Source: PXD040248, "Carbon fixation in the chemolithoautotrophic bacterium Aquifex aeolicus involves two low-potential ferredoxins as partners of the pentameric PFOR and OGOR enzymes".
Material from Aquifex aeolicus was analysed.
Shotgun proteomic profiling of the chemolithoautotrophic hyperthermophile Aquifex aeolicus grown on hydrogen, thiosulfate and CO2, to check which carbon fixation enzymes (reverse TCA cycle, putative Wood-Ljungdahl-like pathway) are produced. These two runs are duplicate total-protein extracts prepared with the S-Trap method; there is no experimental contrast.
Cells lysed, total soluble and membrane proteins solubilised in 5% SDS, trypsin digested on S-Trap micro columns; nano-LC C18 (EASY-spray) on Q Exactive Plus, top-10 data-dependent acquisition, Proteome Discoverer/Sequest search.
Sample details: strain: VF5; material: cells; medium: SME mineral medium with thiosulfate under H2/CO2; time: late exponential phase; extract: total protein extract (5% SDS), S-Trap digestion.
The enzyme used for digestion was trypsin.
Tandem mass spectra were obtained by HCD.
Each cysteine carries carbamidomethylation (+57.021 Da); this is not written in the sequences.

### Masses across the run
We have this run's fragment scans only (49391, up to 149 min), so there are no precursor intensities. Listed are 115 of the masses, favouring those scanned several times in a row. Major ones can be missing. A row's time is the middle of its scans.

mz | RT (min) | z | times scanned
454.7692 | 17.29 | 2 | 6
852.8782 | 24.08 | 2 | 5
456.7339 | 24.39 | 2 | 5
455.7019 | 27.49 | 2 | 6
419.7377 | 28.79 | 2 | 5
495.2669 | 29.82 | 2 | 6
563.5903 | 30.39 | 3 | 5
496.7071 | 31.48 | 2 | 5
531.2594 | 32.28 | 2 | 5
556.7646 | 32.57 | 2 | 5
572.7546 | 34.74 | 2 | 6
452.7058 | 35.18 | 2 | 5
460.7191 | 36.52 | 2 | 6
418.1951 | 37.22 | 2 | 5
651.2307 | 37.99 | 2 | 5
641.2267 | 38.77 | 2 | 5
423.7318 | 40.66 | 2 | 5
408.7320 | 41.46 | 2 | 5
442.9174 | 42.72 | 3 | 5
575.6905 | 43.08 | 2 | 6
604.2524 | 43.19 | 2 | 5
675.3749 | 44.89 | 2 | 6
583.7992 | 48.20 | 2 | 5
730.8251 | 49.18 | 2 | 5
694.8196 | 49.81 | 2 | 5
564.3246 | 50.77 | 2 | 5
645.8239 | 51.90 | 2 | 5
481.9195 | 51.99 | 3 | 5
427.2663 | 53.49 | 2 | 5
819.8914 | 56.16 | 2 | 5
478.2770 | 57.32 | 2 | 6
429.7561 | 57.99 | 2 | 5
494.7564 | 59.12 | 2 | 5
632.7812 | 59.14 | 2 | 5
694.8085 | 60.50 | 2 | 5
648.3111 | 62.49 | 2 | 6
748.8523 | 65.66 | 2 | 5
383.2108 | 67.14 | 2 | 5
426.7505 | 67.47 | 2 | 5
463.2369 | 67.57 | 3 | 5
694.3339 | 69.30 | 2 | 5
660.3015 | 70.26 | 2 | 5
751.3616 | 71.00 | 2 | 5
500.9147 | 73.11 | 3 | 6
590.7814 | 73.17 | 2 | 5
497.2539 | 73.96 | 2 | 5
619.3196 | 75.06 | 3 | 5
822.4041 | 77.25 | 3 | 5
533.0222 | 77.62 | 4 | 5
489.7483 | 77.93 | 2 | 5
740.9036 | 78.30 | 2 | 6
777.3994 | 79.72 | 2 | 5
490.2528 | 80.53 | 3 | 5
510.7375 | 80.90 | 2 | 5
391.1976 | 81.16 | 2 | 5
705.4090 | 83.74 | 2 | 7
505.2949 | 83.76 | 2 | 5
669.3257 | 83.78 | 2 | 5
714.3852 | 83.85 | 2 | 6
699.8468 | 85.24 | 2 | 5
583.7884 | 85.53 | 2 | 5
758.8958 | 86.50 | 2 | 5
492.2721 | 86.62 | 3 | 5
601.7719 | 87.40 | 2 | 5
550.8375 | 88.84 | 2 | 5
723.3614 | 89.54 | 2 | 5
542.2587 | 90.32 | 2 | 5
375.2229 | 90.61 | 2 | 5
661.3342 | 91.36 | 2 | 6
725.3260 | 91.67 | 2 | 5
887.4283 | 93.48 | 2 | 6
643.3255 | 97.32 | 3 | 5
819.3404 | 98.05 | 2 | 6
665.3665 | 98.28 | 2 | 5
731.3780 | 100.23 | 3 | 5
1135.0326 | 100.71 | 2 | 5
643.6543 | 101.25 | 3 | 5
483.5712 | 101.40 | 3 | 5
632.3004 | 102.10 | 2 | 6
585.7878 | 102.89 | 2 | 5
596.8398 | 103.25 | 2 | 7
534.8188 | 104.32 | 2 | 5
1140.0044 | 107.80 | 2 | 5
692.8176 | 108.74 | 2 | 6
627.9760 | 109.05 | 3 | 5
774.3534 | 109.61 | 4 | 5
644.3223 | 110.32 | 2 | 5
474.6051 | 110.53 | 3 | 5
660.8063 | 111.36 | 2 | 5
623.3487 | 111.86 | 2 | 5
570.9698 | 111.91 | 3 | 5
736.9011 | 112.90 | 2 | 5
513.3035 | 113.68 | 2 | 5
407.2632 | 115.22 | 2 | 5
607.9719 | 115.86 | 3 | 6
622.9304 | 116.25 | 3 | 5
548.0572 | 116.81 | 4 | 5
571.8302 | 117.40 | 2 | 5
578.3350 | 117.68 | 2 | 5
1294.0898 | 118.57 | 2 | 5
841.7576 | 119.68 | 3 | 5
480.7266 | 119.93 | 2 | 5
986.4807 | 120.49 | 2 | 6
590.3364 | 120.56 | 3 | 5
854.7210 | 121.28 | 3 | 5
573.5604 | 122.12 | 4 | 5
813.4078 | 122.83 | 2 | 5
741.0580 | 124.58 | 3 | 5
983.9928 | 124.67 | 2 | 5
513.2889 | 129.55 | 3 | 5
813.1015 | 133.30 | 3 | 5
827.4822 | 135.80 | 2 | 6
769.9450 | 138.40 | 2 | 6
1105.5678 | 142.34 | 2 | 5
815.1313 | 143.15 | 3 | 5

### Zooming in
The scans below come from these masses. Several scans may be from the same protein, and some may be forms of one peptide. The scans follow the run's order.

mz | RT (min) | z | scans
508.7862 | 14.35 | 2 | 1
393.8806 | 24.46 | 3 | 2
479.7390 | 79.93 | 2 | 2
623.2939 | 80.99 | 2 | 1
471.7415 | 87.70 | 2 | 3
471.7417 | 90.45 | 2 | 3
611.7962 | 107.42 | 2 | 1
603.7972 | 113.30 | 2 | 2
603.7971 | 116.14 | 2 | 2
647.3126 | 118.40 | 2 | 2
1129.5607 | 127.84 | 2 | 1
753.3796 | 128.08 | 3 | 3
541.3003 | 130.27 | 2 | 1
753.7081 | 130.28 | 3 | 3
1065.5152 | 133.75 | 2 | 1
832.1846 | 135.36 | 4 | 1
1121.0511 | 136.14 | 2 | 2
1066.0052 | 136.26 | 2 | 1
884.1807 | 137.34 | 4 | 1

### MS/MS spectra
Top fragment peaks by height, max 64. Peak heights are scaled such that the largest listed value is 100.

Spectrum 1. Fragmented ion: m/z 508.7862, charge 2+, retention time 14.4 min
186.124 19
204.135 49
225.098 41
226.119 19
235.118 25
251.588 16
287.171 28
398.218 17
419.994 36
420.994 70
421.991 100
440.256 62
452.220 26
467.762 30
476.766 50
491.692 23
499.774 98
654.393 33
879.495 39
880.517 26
What each peak is: [(204.135, "y2"), (654.393, "y6"), (440.256, "y8^2"), (235.118, "b2"), (186.124, "y2-H2O"), (398.218, "b7-H2O^2"), (226.119, "PQ internal")]
Potential peptides: {"HPQVITHGK": 0.99}

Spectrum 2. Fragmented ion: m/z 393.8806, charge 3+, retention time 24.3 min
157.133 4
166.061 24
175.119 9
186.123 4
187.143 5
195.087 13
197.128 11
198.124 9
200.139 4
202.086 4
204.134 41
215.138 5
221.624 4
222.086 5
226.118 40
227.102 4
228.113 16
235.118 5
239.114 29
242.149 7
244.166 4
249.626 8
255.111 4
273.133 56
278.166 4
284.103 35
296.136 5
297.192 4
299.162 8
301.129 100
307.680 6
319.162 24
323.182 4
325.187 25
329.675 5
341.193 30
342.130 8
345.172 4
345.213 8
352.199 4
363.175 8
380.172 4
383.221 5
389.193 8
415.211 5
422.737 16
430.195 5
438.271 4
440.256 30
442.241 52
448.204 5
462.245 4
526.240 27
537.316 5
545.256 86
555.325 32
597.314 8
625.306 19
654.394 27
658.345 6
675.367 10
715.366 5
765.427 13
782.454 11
Relative to scan 1, this peptide measures about 163.06 Da heavier. The peaks in common include scan 1's y2, y6 and y8^2.
What each peak is: [(204.134, "y2"), (341.193, "y3"), (442.241, "y4"), (221.624, "y4^2"), (555.325, "y5"), (278.166, "y5^2"), (654.394, "y6"), (782.454, "y7"), (440.256, "y8^2"), (301.129, "b2"), (526.240, "b4"), (625.306, "b5"), (186.123, "y2-H2O"), (323.182, "y3-H2O"), (537.316, "y5-H2O"), (765.427, "y7-NH3"), (380.172, "b3-H2O"), (255.111, "b4-NH3^2"), (273.133, "a2"), (597.314, "a5"), (187.143, "IT-CO internal"), (195.087, "HG internal"), (197.128, "IT-H2O internal"), (198.124, "PQ-CO internal"), (215.138, "IT internal"), (226.118, "PQ internal"), (235.118, "HP internal"), (239.114, "TH internal"), (296.136, "THG internal"), (325.187, "PQV internal"), (352.199, "ITH internal"), (363.175, "HPQ internal"), (438.271, "PQVI internal"), (462.245, "HPQV internal")]
Potential peptides: {"YHPQVITHGK": 0.99}

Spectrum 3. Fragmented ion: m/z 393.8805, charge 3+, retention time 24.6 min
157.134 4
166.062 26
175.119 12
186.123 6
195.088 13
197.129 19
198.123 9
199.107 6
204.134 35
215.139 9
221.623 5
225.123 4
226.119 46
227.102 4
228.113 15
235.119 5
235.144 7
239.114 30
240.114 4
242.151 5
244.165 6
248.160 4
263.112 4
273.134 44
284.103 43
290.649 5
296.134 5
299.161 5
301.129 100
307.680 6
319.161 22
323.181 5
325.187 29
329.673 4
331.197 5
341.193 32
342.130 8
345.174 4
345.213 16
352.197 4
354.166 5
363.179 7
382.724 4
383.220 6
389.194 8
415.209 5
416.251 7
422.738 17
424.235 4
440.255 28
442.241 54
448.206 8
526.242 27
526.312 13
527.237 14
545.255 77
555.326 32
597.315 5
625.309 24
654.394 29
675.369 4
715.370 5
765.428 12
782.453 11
The same precursor as scan 2 and at about the same time. Shared peaks include scan 2's y2, y3, y4, y4^2, y5, y6, y7 and y8^2.
What each peak is: [(204.134, "y2"), (341.193, "y3"), (442.241, "y4"), (221.623, "y4^2"), (555.326, "y5"), (654.394, "y6"), (782.453, "y7"), (440.255, "y8^2"), (301.129, "b2"), (526.242, "b4"), (625.309, "b5"), (186.123, "y2-H2O"), (323.181, "y3-H2O"), (424.235, "y4-H2O"), (765.428, "y7-NH3"), (382.724, "y7-H2O^2"), (383.220, "y7-NH3^2"), (273.134, "a2"), (597.315, "a5"), (195.088, "HG internal"), (197.129, "IT-H2O internal"), (198.123, "PQ-CO internal"), (215.139, "IT internal"), (226.119, "PQ internal"), (235.119, "HP internal"), (239.114, "TH internal"), (296.134, "THG internal"), (325.187, "PQV internal"), (352.197, "ITH internal"), (363.179, "HPQ internal")]
Potential peptides: {"YHPQVITHGK": 0.99}

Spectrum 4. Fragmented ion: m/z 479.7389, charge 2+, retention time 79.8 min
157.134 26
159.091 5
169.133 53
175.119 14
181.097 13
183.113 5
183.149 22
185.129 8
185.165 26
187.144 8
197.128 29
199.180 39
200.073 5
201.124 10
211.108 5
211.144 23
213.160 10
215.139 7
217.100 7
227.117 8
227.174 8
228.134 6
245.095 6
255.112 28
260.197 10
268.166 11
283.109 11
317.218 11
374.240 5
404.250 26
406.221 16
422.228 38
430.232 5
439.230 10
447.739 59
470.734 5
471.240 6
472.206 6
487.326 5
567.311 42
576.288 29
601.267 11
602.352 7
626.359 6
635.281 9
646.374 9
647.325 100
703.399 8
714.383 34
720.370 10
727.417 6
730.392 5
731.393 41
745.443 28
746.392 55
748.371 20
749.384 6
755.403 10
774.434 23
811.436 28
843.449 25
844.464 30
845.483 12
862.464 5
What each peak is: [(260.197, "y2"), (317.218, "y3"), (404.250, "y4"), (567.311, "y5"), (714.383, "y6"), (811.436, "y7"), (406.221, "y7^2"), (245.095, "b2"), (181.097, "b2-CH4SO"), (635.281, "b6-CH4SO"), (748.371, "b7-CH4SO"), (217.100, "a2"), (447.739, "p-CH4SO^2"), (470.734, "p-H2O^2"), (471.240, "p-H2O^2 M+1")]
Potential peptides: {"M(ox)PFYSGIK": 0.50, "M(ox)PFYSGLK": 0.50}
Mass alone cannot separate the I and L versions.

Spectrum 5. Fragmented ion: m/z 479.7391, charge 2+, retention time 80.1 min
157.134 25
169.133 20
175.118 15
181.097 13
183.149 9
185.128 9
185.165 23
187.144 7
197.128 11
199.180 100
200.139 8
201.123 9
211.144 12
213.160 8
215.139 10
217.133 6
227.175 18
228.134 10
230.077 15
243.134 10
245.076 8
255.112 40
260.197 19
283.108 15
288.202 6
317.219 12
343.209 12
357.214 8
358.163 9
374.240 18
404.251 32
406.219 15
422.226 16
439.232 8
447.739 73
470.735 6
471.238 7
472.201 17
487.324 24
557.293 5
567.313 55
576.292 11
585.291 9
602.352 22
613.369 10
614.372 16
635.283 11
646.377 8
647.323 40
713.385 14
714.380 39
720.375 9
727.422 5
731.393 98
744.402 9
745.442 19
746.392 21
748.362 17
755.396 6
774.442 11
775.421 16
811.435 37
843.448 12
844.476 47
What each peak is: [(260.197, "y2"), (317.219, "y3"), (404.251, "y4"), (567.313, "y5"), (714.380, "y6"), (811.435, "y7"), (406.219, "y7^2"), (181.097, "b2-CH4SO"), (635.283, "b6-CH4SO"), (748.362, "b7-CH4SO"), (447.739, "p-CH4SO^2"), (470.735, "p-H2O^2"), (471.238, "p-H2O^2 M+1")]
Potential peptides: {"M(ox)PFYSGIK": 0.50, "M(ox)PFYSGLK": 0.50}
Mass alone cannot separate the I and L versions.

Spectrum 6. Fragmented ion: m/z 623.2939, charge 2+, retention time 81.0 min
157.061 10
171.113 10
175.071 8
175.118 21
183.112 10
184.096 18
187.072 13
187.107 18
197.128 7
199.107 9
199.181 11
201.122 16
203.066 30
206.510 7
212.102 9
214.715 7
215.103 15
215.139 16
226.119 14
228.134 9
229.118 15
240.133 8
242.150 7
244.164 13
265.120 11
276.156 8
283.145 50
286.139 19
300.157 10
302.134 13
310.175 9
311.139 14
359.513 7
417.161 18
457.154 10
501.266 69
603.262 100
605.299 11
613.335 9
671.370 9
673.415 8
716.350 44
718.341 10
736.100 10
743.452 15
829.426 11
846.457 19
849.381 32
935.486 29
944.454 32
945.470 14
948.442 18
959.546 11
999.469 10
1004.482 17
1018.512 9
What each peak is: [(603.262, "y5"), (716.350, "y6"), (829.426, "y7"), (944.454, "y8"), (203.066, "b2"), (302.134, "b3"), (417.161, "b4"), (175.071, "a2"), (457.154, "PDED internal")]
Potential peptides: {"SDVDIIPDEDK": 0.98}

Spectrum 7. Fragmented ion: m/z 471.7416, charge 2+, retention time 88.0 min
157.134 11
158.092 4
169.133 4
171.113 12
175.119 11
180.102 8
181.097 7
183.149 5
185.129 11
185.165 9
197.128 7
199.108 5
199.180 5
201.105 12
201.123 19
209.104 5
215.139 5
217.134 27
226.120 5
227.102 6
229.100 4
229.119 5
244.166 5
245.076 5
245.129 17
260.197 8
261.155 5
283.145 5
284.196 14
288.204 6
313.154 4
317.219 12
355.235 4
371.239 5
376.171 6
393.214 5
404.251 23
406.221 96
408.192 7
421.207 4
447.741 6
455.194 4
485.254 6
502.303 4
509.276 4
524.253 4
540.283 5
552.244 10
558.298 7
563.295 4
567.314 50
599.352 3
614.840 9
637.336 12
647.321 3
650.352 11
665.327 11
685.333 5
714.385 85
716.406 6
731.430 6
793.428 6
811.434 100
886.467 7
What each peak is: [(260.197, "y2"), (317.219, "y3"), (404.251, "y4"), (567.314, "y5"), (714.385, "y6"), (811.434, "y7"), (406.221, "y7^2"), (229.100, "b2"), (376.171, "b3"), (793.428, "y7-H2O"), (201.105, "a2"), (171.113, "GI internal"), (217.134, "PF-CO internal"), (245.129, "PF internal"), (408.192, "PFY internal"), (421.207, "YSGI internal"), (455.194, "FYSG internal"), (552.244, "PFYSG internal"), (665.327, "PFYSGI internal")]
Potential peptides: {"MPFYSGIK": 0.50, "MPFYSGLK": 0.50}
Mass alone cannot separate the I and L versions.

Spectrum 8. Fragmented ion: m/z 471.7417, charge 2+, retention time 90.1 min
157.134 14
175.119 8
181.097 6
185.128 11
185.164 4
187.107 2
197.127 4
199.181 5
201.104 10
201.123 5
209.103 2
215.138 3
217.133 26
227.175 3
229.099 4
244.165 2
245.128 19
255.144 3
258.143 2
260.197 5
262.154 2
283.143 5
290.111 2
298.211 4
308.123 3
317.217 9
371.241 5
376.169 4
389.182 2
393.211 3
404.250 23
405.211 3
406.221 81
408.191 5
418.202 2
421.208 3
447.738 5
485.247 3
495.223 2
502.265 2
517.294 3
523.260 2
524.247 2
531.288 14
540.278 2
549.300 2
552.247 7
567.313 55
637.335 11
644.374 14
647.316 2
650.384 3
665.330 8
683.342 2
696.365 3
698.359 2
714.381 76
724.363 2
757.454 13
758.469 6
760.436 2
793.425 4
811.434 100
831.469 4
What each peak is: [(260.197, "y2"), (317.217, "y3"), (404.250, "y4"), (567.313, "y5"), (714.381, "y6"), (811.434, "y7"), (406.221, "y7^2"), (229.099, "b2"), (376.169, "b3"), (549.300, "y5-H2O"), (696.365, "y6-H2O"), (793.425, "y7-H2O"), (201.104, "a2"), (217.133, "PF-CO internal"), (245.128, "PF internal"), (258.143, "SGI internal"), (290.111, "YSG-H2O internal"), (308.123, "YSG internal"), (408.191, "PFY internal"), (421.208, "YSGI internal"), (495.223, "PFYS internal"), (552.247, "PFYSG internal"), (665.330, "PFYSGI internal")]
Potential peptides: {"MPFYSGIK": 0.50, "MPFYSGLK": 0.50}
Mass alone cannot separate the I and L versions.

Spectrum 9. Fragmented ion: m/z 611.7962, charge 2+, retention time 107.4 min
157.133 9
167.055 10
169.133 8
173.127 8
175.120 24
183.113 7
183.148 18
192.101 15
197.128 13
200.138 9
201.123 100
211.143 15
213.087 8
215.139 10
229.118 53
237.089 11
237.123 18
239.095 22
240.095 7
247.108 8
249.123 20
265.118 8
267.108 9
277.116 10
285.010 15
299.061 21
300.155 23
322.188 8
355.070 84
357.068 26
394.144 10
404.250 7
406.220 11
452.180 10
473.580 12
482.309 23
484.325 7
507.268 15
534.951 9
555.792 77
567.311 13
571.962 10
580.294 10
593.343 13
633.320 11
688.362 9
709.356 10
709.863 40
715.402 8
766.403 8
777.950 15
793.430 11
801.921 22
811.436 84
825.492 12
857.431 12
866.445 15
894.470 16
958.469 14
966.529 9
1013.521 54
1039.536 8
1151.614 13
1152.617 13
What each peak is: [(404.250, "y4"), (567.311, "y5"), (811.436, "y7"), (406.220, "y7^2"), (958.469, "y8"), (265.118, "b2"), (793.430, "y7-H2O"), (894.470, "y8-CH4SO"), (247.108, "b2-H2O"), (394.144, "b3-H2O"), (237.123, "a2")]
Potential peptides: {"YTM(ox)PFYSGIK": 0.25, "YTM(ox)PFYSGLK": 0.25}
Mass alone cannot separate the I and L versions.

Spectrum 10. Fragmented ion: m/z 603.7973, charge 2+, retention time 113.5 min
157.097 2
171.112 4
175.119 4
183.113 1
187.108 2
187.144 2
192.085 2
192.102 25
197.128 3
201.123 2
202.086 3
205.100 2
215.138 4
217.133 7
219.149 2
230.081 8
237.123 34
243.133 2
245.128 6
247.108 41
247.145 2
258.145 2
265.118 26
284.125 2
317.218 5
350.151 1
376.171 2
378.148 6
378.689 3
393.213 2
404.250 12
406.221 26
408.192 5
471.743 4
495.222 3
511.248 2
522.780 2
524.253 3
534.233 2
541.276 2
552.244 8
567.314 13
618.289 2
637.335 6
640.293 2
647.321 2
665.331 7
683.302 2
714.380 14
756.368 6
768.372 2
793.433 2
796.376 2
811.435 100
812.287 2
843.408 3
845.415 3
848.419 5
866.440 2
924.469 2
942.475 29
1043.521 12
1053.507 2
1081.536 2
What each peak is: [(317.218, "y3"), (404.250, "y4"), (567.314, "y5"), (714.380, "y6"), (811.435, "y7"), (406.221, "y7^2"), (942.475, "y8"), (471.743, "y8^2"), (1043.521, "y9"), (265.118, "b2"), (924.469, "y8-H2O"), (247.108, "b2-H2O"), (378.148, "b3-H2O"), (237.123, "a2"), (171.112, "GI internal"), (217.133, "PF-CO internal"), (245.128, "PF internal"), (258.145, "SGI internal"), (376.171, "MPF internal"), (408.192, "PFY internal"), (495.222, "PFYS internal"), (552.244, "PFYSG internal"), (665.331, "PFYSGI internal")]
Potential peptides: {"YTMPFYSGIK": 0.50, "YTMPFYSGLK": 0.50}
Mass alone cannot separate the I and L versions.

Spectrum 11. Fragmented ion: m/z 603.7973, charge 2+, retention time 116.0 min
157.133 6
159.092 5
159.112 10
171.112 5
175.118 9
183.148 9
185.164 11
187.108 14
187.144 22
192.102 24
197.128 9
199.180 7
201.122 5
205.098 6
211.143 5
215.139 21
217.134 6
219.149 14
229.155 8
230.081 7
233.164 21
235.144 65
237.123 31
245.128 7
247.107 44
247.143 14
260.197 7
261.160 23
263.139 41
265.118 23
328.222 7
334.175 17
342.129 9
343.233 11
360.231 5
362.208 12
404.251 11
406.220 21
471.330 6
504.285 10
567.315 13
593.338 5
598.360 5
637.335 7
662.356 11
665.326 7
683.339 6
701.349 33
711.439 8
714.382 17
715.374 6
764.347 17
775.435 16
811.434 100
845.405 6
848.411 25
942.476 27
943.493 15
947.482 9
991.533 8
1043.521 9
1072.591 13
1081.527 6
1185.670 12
What each peak is: [(260.197, "y2"), (404.251, "y4"), (567.315, "y5"), (714.382, "y6"), (811.434, "y7"), (406.220, "y7^2"), (942.476, "y8"), (1043.521, "y9"), (265.118, "b2"), (247.107, "b2-H2O"), (237.123, "a2"), (665.326, "PFYSGI internal")]
Potential peptides: {"YTMPFYSGIK": 0.50, "YTMPFYSGLK": 0.50}
Mass alone cannot separate the I and L versions.

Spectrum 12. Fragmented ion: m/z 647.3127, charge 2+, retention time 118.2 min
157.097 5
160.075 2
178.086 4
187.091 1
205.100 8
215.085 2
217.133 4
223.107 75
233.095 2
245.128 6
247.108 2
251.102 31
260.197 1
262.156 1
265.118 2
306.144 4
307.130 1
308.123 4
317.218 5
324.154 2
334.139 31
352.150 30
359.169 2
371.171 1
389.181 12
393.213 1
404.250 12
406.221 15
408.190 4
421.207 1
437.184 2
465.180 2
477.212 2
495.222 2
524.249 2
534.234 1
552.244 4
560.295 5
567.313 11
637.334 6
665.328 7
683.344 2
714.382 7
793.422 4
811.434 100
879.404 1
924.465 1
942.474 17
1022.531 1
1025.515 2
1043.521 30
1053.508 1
What each peak is: [(260.197, "y2"), (317.218, "y3"), (404.250, "y4"), (567.313, "y5"), (714.382, "y6"), (811.434, "y7"), (406.221, "y7^2"), (942.474, "y8"), (1043.521, "y9"), (251.102, "b2"), (352.150, "b3"), (793.422, "y7-H2O"), (924.465, "y8-H2O"), (1025.515, "y9-H2O"), (233.095, "b2-H2O"), (334.139, "b3-H2O"), (465.180, "b4-H2O"), (223.107, "a2"), (324.154, "a3"), (217.133, "PF-CO internal"), (245.128, "PF internal"), (247.108, "YT-H2O internal"), (265.118, "YT internal"), (308.123, "YSG internal"), (408.190, "PFY internal"), (421.207, "YSGI internal"), (495.222, "PFYS internal"), (552.244, "PFYSG internal"), (665.328, "PFYSGI internal")]
Potential peptides: {"SYTMPFYSGIK": 0.50, "SYTMPFYSGLK": 0.50}
Mass alone cannot separate the I and L versions.

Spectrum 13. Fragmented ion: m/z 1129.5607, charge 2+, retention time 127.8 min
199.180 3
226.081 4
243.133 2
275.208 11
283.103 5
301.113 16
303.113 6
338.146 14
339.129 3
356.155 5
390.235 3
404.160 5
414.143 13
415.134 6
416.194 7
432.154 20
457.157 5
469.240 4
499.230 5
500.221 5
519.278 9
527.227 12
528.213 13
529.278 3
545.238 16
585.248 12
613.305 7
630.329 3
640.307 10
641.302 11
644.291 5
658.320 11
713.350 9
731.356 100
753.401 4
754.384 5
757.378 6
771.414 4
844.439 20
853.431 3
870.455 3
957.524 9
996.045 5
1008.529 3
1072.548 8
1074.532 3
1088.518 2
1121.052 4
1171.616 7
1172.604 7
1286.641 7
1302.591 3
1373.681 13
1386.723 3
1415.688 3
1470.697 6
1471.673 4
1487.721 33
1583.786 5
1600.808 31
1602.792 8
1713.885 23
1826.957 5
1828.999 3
What each peak is: [(275.208, "y2"), (390.235, "y3"), (519.278, "y4"), (731.356, "y6"), (844.439, "y7"), (957.524, "y8"), (1072.548, "y9"), (1171.616, "y10"), (1286.641, "y11"), (1373.681, "y12"), (1487.721, "y13"), (1600.808, "y14"), (1713.885, "y15"), (1826.957, "y16"), (301.113, "b3"), (432.154, "b4"), (545.238, "b5"), (658.320, "b6"), (771.414, "b7"), (713.350, "y6-H2O"), (1470.697, "y13-NH3"), (1583.786, "y14-NH3"), (226.081, "b2-H2O"), (283.103, "b3-H2O"), (414.143, "b4-H2O"), (527.227, "b5-H2O"), (528.213, "b5-NH3"), (640.307, "b6-H2O"), (641.302, "b6-NH3"), (753.401, "b7-H2O"), (754.384, "b7-NH3"), (404.160, "a4"), (630.329, "a6"), (1121.052, "p-NH3^2"), (303.113, "NGM internal"), (416.194, "NGMI internal"), (457.157, "PDED internal"), (585.248, "PDEDK internal")]
Potential peptides: {"ENGMIIINSDVDIIPDEDKK": 0.99}

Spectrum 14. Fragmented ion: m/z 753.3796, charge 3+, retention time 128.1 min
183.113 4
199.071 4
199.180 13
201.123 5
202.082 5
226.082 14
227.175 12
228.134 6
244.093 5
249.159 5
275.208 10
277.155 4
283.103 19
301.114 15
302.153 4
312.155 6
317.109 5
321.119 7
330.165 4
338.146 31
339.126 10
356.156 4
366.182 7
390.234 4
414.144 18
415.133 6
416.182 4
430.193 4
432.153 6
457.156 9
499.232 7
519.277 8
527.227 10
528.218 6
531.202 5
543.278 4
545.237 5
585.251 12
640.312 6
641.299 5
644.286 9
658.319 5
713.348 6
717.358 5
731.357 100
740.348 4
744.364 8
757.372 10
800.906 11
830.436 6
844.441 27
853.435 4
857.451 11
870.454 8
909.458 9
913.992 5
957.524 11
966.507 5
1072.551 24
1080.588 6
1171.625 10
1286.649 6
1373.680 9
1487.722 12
The same neutral mass as scan 13, in a different charge state and at about the same time. Recurring here: scan 13's y6, y7, y8, y9, y10, y11, y12 and y13.
What each peak is: [(275.208, "y2"), (390.234, "y3"), (519.277, "y4"), (731.357, "y6"), (366.182, "y6^2"), (844.441, "y7"), (957.524, "y8"), (1072.551, "y9"), (1171.625, "y10"), (1286.649, "y11"), (1373.680, "y12"), (1487.722, "y13"), (744.364, "y13^2"), (800.906, "y14^2"), (857.451, "y15^2"), (913.992, "y16^2"), (244.093, "b2"), (301.114, "b3"), (432.153, "b4"), (545.237, "b5"), (658.319, "b6"), (713.348, "y6-H2O"), (226.082, "b2-H2O"), (283.103, "b3-H2O"), (414.144, "b4-H2O"), (527.227, "b5-H2O"), (640.312, "b6-H2O"), (641.299, "b6-NH3"), (199.180, "II-CO internal"), (202.082, "NS internal"), (227.175, "II internal"), (228.134, "IN internal"), (302.153, "GMI internal"), (317.109, "NSD internal"), (430.193, "INSD internal"), (457.156, "PDED internal"), (585.251, "PDEDK internal")]
Potential peptides: {"ENGMIIINSDVDIIPDEDKK": 0.99}

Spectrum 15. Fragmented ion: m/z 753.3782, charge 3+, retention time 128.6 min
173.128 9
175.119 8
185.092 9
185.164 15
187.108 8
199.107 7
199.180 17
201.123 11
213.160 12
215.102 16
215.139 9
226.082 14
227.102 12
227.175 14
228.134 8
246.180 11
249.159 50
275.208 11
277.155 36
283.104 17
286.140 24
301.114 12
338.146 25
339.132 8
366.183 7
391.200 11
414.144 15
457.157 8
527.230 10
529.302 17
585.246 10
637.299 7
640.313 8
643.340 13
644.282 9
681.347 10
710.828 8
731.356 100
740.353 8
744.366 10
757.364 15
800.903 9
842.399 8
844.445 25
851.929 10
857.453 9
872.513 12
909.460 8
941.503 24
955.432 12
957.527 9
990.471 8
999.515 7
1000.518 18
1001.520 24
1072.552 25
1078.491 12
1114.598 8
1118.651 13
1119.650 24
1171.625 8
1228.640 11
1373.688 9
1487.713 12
The same precursor as scan 14. Shared peaks include that scan's y8, y9, y10, y12, y13, y13^2, y14^2 and y15^2.
What each peak is: [(275.208, "y2"), (731.356, "y6"), (366.183, "y6^2"), (844.445, "y7"), (957.527, "y8"), (1072.552, "y9"), (1171.625, "y10"), (1373.688, "y12"), (1487.713, "y13"), (744.366, "y13^2"), (800.903, "y14^2"), (857.453, "y15^2"), (301.114, "b3"), (187.108, "y3-NH3^2"), (999.515, "y18-NH3^2"), (226.082, "b2-H2O"), (283.104, "b3-H2O"), (414.144, "b4-H2O"), (527.230, "b5-H2O"), (640.313, "b6-H2O"), (457.157, "PDED internal")]
Potential peptides: {"ENGMIIINSDVDIIPDEDKK": 0.99}

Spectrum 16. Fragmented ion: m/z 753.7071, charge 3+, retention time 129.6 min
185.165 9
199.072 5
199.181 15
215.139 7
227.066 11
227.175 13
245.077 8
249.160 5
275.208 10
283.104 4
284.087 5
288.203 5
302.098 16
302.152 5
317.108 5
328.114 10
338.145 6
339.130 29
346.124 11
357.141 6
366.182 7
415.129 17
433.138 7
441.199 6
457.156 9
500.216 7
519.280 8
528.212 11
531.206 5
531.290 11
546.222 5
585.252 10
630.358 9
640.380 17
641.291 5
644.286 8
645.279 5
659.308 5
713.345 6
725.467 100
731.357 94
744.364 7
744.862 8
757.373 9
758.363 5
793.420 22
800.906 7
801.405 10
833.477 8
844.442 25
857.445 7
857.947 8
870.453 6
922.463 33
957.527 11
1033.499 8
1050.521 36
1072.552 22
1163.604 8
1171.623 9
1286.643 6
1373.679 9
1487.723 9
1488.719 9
Relative to scan 14, this peptide measures about 0.98 Da heavier. Recurring here: that scan's y9, y10, y11, y12, y13, y13^2, y14^2 and y15^2. Moved by the same mass: that scan's b2 to 245.077, b3 to 302.098, b4 to 433.138, b5 to 546.222, b6 to 659.308.
What each peak is: [(275.208, "y2"), (519.280, "y4"), (731.357, "y6"), (366.182, "y6^2"), (844.442, "y7"), (957.527, "y8"), (1072.552, "y9"), (1171.623, "y10"), (1286.643, "y11"), (1373.679, "y12"), (1487.723, "y13"), (744.364, "y13^2"), (800.906, "y14^2"), (857.445, "y15^2"), (245.077, "b2"), (302.098, "b3"), (433.138, "b4"), (546.222, "b5"), (659.308, "b6"), (713.345, "y6-H2O"), (227.066, "b2-H2O"), (284.087, "b3-H2O"), (415.129, "b4-H2O"), (528.212, "b5-H2O"), (641.291, "b6-H2O"), (302.152, "GMI internal"), (317.108, "NSD internal"), (457.156, "PDED internal"), (585.252, "PDEDK internal"), (744.862, "y13^2 M+1"), (801.405, "y14^2 M+1"), (857.947, "y15^2 M+1"), (1488.719, "y13 M+1")]
Potential peptides: {"EN(deam)GMIIINSDVDIIPDEDKK": 0.95}

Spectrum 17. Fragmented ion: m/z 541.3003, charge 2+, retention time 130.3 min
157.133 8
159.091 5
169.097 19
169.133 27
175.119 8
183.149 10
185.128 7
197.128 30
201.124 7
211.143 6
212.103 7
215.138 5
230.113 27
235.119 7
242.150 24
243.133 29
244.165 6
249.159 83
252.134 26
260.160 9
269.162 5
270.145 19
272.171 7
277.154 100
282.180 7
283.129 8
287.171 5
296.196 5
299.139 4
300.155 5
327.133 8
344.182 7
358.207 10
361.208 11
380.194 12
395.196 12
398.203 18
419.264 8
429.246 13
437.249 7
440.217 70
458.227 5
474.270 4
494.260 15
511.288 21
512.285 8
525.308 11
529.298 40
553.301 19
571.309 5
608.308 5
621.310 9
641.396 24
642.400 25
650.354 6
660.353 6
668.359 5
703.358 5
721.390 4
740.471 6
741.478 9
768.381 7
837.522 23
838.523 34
What each peak is: [(260.160, "y2"), (361.208, "y3"), (529.298, "y5"), (277.154, "b2"), (440.217, "b3"), (553.301, "b4"), (650.354, "b5"), (721.390, "b6"), (242.150, "y2-H2O"), (243.133, "y2-NH3"), (344.182, "y3-NH3"), (511.288, "y5-H2O"), (249.159, "a2"), (525.308, "a4"), (169.097, "PA internal"), (183.149, "IP-CO internal"), (211.143, "IP internal"), (212.103, "TQ-H2O internal"), (230.113, "TQ internal"), (252.134, "PAT-H2O internal"), (270.145, "PAT internal"), (282.180, "IPA internal"), (299.139, "YY-CO internal"), (327.133, "YY internal"), (398.203, "PATQ internal")]
Potential peptides: {"IYYIPATQI": 0.99}

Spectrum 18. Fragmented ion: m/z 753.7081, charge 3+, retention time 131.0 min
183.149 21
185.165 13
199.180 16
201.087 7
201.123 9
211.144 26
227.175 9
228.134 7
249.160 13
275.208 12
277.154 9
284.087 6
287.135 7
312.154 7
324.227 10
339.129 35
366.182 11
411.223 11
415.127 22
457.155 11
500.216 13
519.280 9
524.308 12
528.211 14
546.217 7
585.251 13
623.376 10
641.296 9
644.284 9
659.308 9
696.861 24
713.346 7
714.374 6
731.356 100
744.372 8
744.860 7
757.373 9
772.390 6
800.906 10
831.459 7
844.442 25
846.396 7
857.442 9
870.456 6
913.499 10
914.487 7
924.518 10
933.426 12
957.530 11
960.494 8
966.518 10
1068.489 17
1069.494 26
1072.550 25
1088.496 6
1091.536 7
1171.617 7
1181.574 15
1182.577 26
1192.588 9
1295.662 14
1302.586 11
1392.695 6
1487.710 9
The same precursor as scan 16. Recurring here: that scan's y7, y8, y9, y10, y13, y13^2, y14^2 and y15^2.
What each peak is: [(275.208, "y2"), (519.280, "y4"), (731.356, "y6"), (366.182, "y6^2"), (844.442, "y7"), (957.530, "y8"), (1072.550, "y9"), (1171.617, "y10"), (1487.710, "y13"), (744.372, "y13^2"), (800.906, "y14^2"), (857.442, "y15^2"), (546.217, "b5"), (659.308, "b6"), (772.390, "b7"), (1088.496, "b10"), (1302.586, "b12"), (713.346, "y6-H2O"), (284.087, "b3-H2O"), (415.127, "b4-H2O"), (528.211, "b5-H2O"), (641.296, "b6-H2O"), (324.227, "IIP internal"), (457.155, "PDED internal"), (585.251, "PDEDK internal")]
Potential peptides: {"EN(deam)GMIIINSDVDIIPDEDKK": 0.95}

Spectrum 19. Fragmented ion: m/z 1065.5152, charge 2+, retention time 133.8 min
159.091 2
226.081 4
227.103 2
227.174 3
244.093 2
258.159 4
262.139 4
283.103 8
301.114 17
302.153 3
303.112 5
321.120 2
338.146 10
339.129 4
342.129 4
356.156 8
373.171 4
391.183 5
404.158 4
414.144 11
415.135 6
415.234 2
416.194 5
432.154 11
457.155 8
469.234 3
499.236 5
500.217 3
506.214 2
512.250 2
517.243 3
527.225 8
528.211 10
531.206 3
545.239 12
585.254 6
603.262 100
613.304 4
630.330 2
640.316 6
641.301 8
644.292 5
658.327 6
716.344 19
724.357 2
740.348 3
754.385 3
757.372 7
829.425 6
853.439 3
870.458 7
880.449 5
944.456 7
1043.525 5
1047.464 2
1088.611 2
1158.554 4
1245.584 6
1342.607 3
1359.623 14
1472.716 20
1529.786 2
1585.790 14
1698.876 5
Relative to scan 13, this peptide measures about 128.09 Da lighter. Shared peaks include scan 13's b3, b4, b5 and b6. Moved by the same mass: that scan's y3 to 262.139 (y2 here), y4 to 391.183 (y3 here), y6 to 603.262 (y5 here), y7 to 716.344 (y6 here), y8 to 829.425 (y7 here).
What each peak is: [(262.139, "y2"), (391.183, "y3"), (506.214, "y4"), (603.262, "y5"), (716.344, "y6"), (829.425, "y7"), (944.456, "y8"), (1043.525, "y9"), (1158.554, "y10"), (1245.584, "y11"), (1359.623, "y12"), (1472.716, "y13"), (1585.790, "y14"), (1698.876, "y15"), (244.093, "b2"), (301.114, "b3"), (432.154, "b4"), (545.239, "b5"), (658.327, "b6"), (373.171, "y3-H2O"), (585.254, "y5-H2O"), (1342.607, "y12-NH3"), (226.081, "b2-H2O"), (283.103, "b3-H2O"), (414.144, "b4-H2O"), (527.225, "b5-H2O"), (528.211, "b5-NH3"), (640.316, "b6-H2O"), (641.301, "b6-NH3"), (754.385, "b7-NH3"), (404.158, "a4"), (517.243, "a5"), (630.330, "a6"), (227.174, "II internal"), (302.153, "GMI internal"), (303.112, "NGM internal"), (342.129, "PDE internal"), (415.234, "GMII internal"), (416.194, "NGMI internal"), (457.155, "PDED internal")]
Potential peptides: {"ENGMIIINSDVDIIPDEDK": 0.99}

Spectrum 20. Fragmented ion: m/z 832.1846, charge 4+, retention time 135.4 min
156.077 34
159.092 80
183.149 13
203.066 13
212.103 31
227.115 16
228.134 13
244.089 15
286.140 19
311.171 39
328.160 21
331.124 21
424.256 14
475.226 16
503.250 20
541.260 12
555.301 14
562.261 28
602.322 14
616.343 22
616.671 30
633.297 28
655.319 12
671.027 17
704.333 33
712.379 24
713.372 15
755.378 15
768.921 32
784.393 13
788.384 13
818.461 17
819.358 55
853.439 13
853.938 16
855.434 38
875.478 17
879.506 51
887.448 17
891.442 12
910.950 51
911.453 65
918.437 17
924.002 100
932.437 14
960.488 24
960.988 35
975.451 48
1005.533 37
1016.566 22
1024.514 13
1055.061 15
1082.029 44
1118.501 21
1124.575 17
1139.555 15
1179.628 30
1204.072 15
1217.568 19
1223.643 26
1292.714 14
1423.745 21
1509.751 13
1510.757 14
What each peak is: [(879.506, "y8"), (1016.566, "y9"), (1179.628, "y10"), (1292.714, "y11"), (1423.745, "y12"), (712.379, "y12^2"), (768.921, "y13^2"), (818.461, "y14^2"), (875.478, "y15^2"), (924.002, "y16^2"), (616.343, "y16^3"), (1005.533, "y17^2"), (1055.061, "y18^2"), (203.066, "b2"), (331.124, "b3"), (541.260, "b5"), (932.437, "b8"), (1118.501, "b10"), (1217.568, "b11"), (286.140, "EVG internal"), (311.171, "PNV internal"), (424.256, "PNVI internal"), (503.250, "PIYE internal"), (602.322, "PIYEV internal")]
Potential peptides: {"SDQPIYEVGEVVYPNVIMIYHPQVITHGK": 0.90}

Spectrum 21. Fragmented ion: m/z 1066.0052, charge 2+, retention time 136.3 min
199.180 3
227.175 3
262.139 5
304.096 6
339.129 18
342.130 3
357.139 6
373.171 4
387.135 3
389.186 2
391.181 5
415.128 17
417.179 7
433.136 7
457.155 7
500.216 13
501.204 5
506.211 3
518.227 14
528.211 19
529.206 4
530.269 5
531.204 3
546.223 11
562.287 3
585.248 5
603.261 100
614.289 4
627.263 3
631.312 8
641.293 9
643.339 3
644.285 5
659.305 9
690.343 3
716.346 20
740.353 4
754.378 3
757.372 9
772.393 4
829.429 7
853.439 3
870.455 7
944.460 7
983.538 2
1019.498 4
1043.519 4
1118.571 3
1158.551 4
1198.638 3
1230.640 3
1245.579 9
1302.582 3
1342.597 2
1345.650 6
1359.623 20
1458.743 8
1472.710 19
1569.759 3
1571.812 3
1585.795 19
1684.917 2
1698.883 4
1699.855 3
Compared with scan 19, the neutral mass is about 0.98 Da heavier. The peaks in common include scan 19's y8, y9, y10, y11, y12, y13, y14 and y15. Moved by the same mass: scan 19's b4 to 433.136, b5 to 546.223, b6 to 659.305.
What each peak is: [(262.139, "y2"), (391.181, "y3"), (506.211, "y4"), (603.261, "y5"), (716.346, "y6"), (829.429, "y7"), (944.460, "y8"), (1043.519, "y9"), (1158.551, "y10"), (1245.579, "y11"), (1359.623, "y12"), (1472.710, "y13"), (1585.795, "y14"), (1698.883, "y15"), (433.136, "b4"), (546.223, "b5"), (659.305, "b6"), (772.393, "b7"), (1302.582, "b12"), (373.171, "y3-H2O"), (585.248, "y5-H2O"), (614.289, "y11-H2O^2"), (1342.597, "y12-NH3"), (415.128, "b4-H2O"), (528.211, "b5-H2O"), (641.293, "b6-H2O"), (754.378, "b7-H2O"), (518.227, "a5"), (631.312, "a6"), (199.180, "II-CO internal"), (227.175, "II internal"), (304.096, "N(deam)GM internal"), (342.130, "PDE internal"), (417.179, "N(deam)GMI internal"), (457.155, "PDED internal")]
Potential peptides: {"EN(deam)GMIIINSDVDIIPDEDK": 0.95}

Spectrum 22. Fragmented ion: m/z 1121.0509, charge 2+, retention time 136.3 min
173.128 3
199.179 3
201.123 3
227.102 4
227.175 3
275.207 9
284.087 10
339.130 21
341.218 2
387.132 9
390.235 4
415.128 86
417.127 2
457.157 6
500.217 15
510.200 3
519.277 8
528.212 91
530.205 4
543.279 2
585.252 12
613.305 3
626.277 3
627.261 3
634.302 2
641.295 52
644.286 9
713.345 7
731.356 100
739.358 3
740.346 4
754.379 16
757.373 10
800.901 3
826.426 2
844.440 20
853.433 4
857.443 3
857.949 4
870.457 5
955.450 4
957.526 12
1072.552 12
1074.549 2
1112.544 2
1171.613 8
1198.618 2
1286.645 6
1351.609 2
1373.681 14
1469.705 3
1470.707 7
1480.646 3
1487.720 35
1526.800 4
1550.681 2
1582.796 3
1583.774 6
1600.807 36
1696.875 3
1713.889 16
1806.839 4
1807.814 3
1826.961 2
Relative to scan 13, this peptide measures about 17.02 Da lighter. Recurring here: scan 13's y9, y10, y11, y12, y13, y14, y15 and y16. Shifted by that mass: scan 13's b3 to 284.087, b4 to 415.128, b5 to 528.212, b6 to 641.295, b7 to 754.379.
What each peak is: [(275.207, "y2"), (390.235, "y3"), (519.277, "y4"), (634.302, "y5"), (731.356, "y6"), (844.440, "y7"), (957.526, "y8"), (1072.552, "y9"), (1171.613, "y10"), (1286.645, "y11"), (1373.681, "y12"), (1487.720, "y13"), (1600.807, "y14"), (800.901, "y14^2"), (1713.889, "y15"), (857.443, "y15^2"), (1826.961, "y16"), (284.087, "b3"), (415.128, "b4"), (528.212, "b5"), (641.295, "b6"), (754.379, "b7"), (955.450, "b9"), (713.345, "y6-H2O"), (826.426, "y7-H2O"), (1469.705, "y13-H2O"), (1582.796, "y14-H2O"), (1583.774, "y14-NH3"), (1696.875, "y15-NH3"), (510.200, "b5-H2O"), (387.132, "a4"), (500.217, "a5"), (613.305, "a6"), (1112.544, "p-NH3^2"), (199.179, "II-CO internal"), (227.175, "II internal"), (341.218, "IIN internal"), (457.157, "PDED internal"), (585.252, "PDEDK internal"), (857.949, "y15^2 M+1")]
Potential peptides: {"EN(-nh3)GMIIINSDVDIIPDEDKK": 0.70}

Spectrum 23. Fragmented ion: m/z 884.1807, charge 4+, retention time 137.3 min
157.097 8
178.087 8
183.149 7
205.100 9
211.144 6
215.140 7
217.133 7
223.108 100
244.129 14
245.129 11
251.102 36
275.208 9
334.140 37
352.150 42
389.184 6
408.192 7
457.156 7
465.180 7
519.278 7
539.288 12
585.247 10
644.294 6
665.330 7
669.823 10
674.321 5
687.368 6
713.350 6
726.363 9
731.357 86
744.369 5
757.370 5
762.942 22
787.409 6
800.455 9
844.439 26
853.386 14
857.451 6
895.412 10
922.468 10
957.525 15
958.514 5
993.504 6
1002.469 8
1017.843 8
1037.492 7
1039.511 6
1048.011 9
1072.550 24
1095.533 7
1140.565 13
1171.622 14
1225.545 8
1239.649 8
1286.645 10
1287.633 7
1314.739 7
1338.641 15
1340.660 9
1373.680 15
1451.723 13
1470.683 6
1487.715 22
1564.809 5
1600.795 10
Compared with scan 18, the neutral mass is about 1274.59 Da heavier. Shared peaks include that scan's y6, y7, y8, y9, y10, y13, y13^2 and y15^2.
What each peak is: [(275.208, "y2"), (519.278, "y4"), (731.357, "y6"), (844.439, "y7"), (957.525, "y8"), (1072.550, "y9"), (1171.622, "y10"), (1286.645, "y11"), (1373.680, "y12"), (1487.715, "y13"), (744.369, "y13^2"), (1600.795, "y14"), (857.451, "y15^2"), (1017.843, "y27^3"), (251.102, "b2"), (352.150, "b3"), (713.350, "y6-H2O"), (1470.683, "y13-NH3"), (334.140, "b3-H2O"), (465.180, "b4-H2O"), (223.108, "a2"), (183.149, "IP-CO internal"), (211.144, "IP internal"), (217.133, "PF-CO internal"), (244.129, "DK internal"), (245.129, "PF internal"), (408.192, "PFY internal"), (457.156, "PDED internal"), (665.330, "PFYSGL internal")]
Potential peptides: {"SYTMPFYSGLKEN(deam)GMIIINSDVDIIPDEDKK": 0.80}

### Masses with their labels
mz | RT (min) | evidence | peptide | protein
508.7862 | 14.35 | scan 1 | HPQVITHGK | forG2
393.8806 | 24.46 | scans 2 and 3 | YHPQVITHGK | forG2
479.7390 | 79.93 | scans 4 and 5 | M(ox)PFYSGIK (I or L uncertain) | forG2
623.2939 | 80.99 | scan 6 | SDVDIIPDEDK | forG2
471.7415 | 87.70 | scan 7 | MPFYSGIK (I or L uncertain) | forG2
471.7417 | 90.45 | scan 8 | MPFYSGIK (I or L uncertain) | forG2
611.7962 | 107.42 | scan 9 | YTM(ox)PFYSGIK (only a guess) | forG2, if the peptide is right
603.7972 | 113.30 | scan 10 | YTMPFYSGIK (I or L uncertain) | forG2
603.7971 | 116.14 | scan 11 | YTMPFYSGIK (I or L uncertain) | forG2
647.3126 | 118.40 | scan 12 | SYTMPFYSGIK (I or L uncertain) | forG2
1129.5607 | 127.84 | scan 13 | ENGMIIINSDVDIIPDEDKK | forG2
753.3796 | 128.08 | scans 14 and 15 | ENGMIIINSDVDIIPDEDKK | forG2
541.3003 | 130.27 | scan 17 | IYYIPATQI | forG2
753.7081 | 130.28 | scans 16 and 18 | EN(deam)GMIIINSDVDIIPDEDKK | forG2
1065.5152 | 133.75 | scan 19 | ENGMIIINSDVDIIPDEDK | forG2
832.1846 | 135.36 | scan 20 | SDQPIYEVGEVVYPNVIMIYHPQVITHGK | forG2
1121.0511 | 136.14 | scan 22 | EN(-nh3)GMIIINSDVDIIPDEDKK (uncertain) | forG2, if the peptide is right
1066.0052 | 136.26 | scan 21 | EN(deam)GMIIINSDVDIIPDEDK | forG2
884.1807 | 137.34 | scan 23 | SYTMPFYSGLKEN(deam)GMIIINSDVDIIPDEDKK (uncertain) | forG2, if the peptide is right

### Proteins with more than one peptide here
- Scans 1, 2, 3, 4, 5, 6, 7, 8, 10, 11, 12, 13, 14, 15, 16, 17, 18, 19, 20 and 21: 10 peptides of Ferredoxin oxidoreductase gamma subunit (forG2, O67231). These scans cover residues 56-115 and 124-132 of its 230 residues. Scans 9, 22 and 23 may belong here too.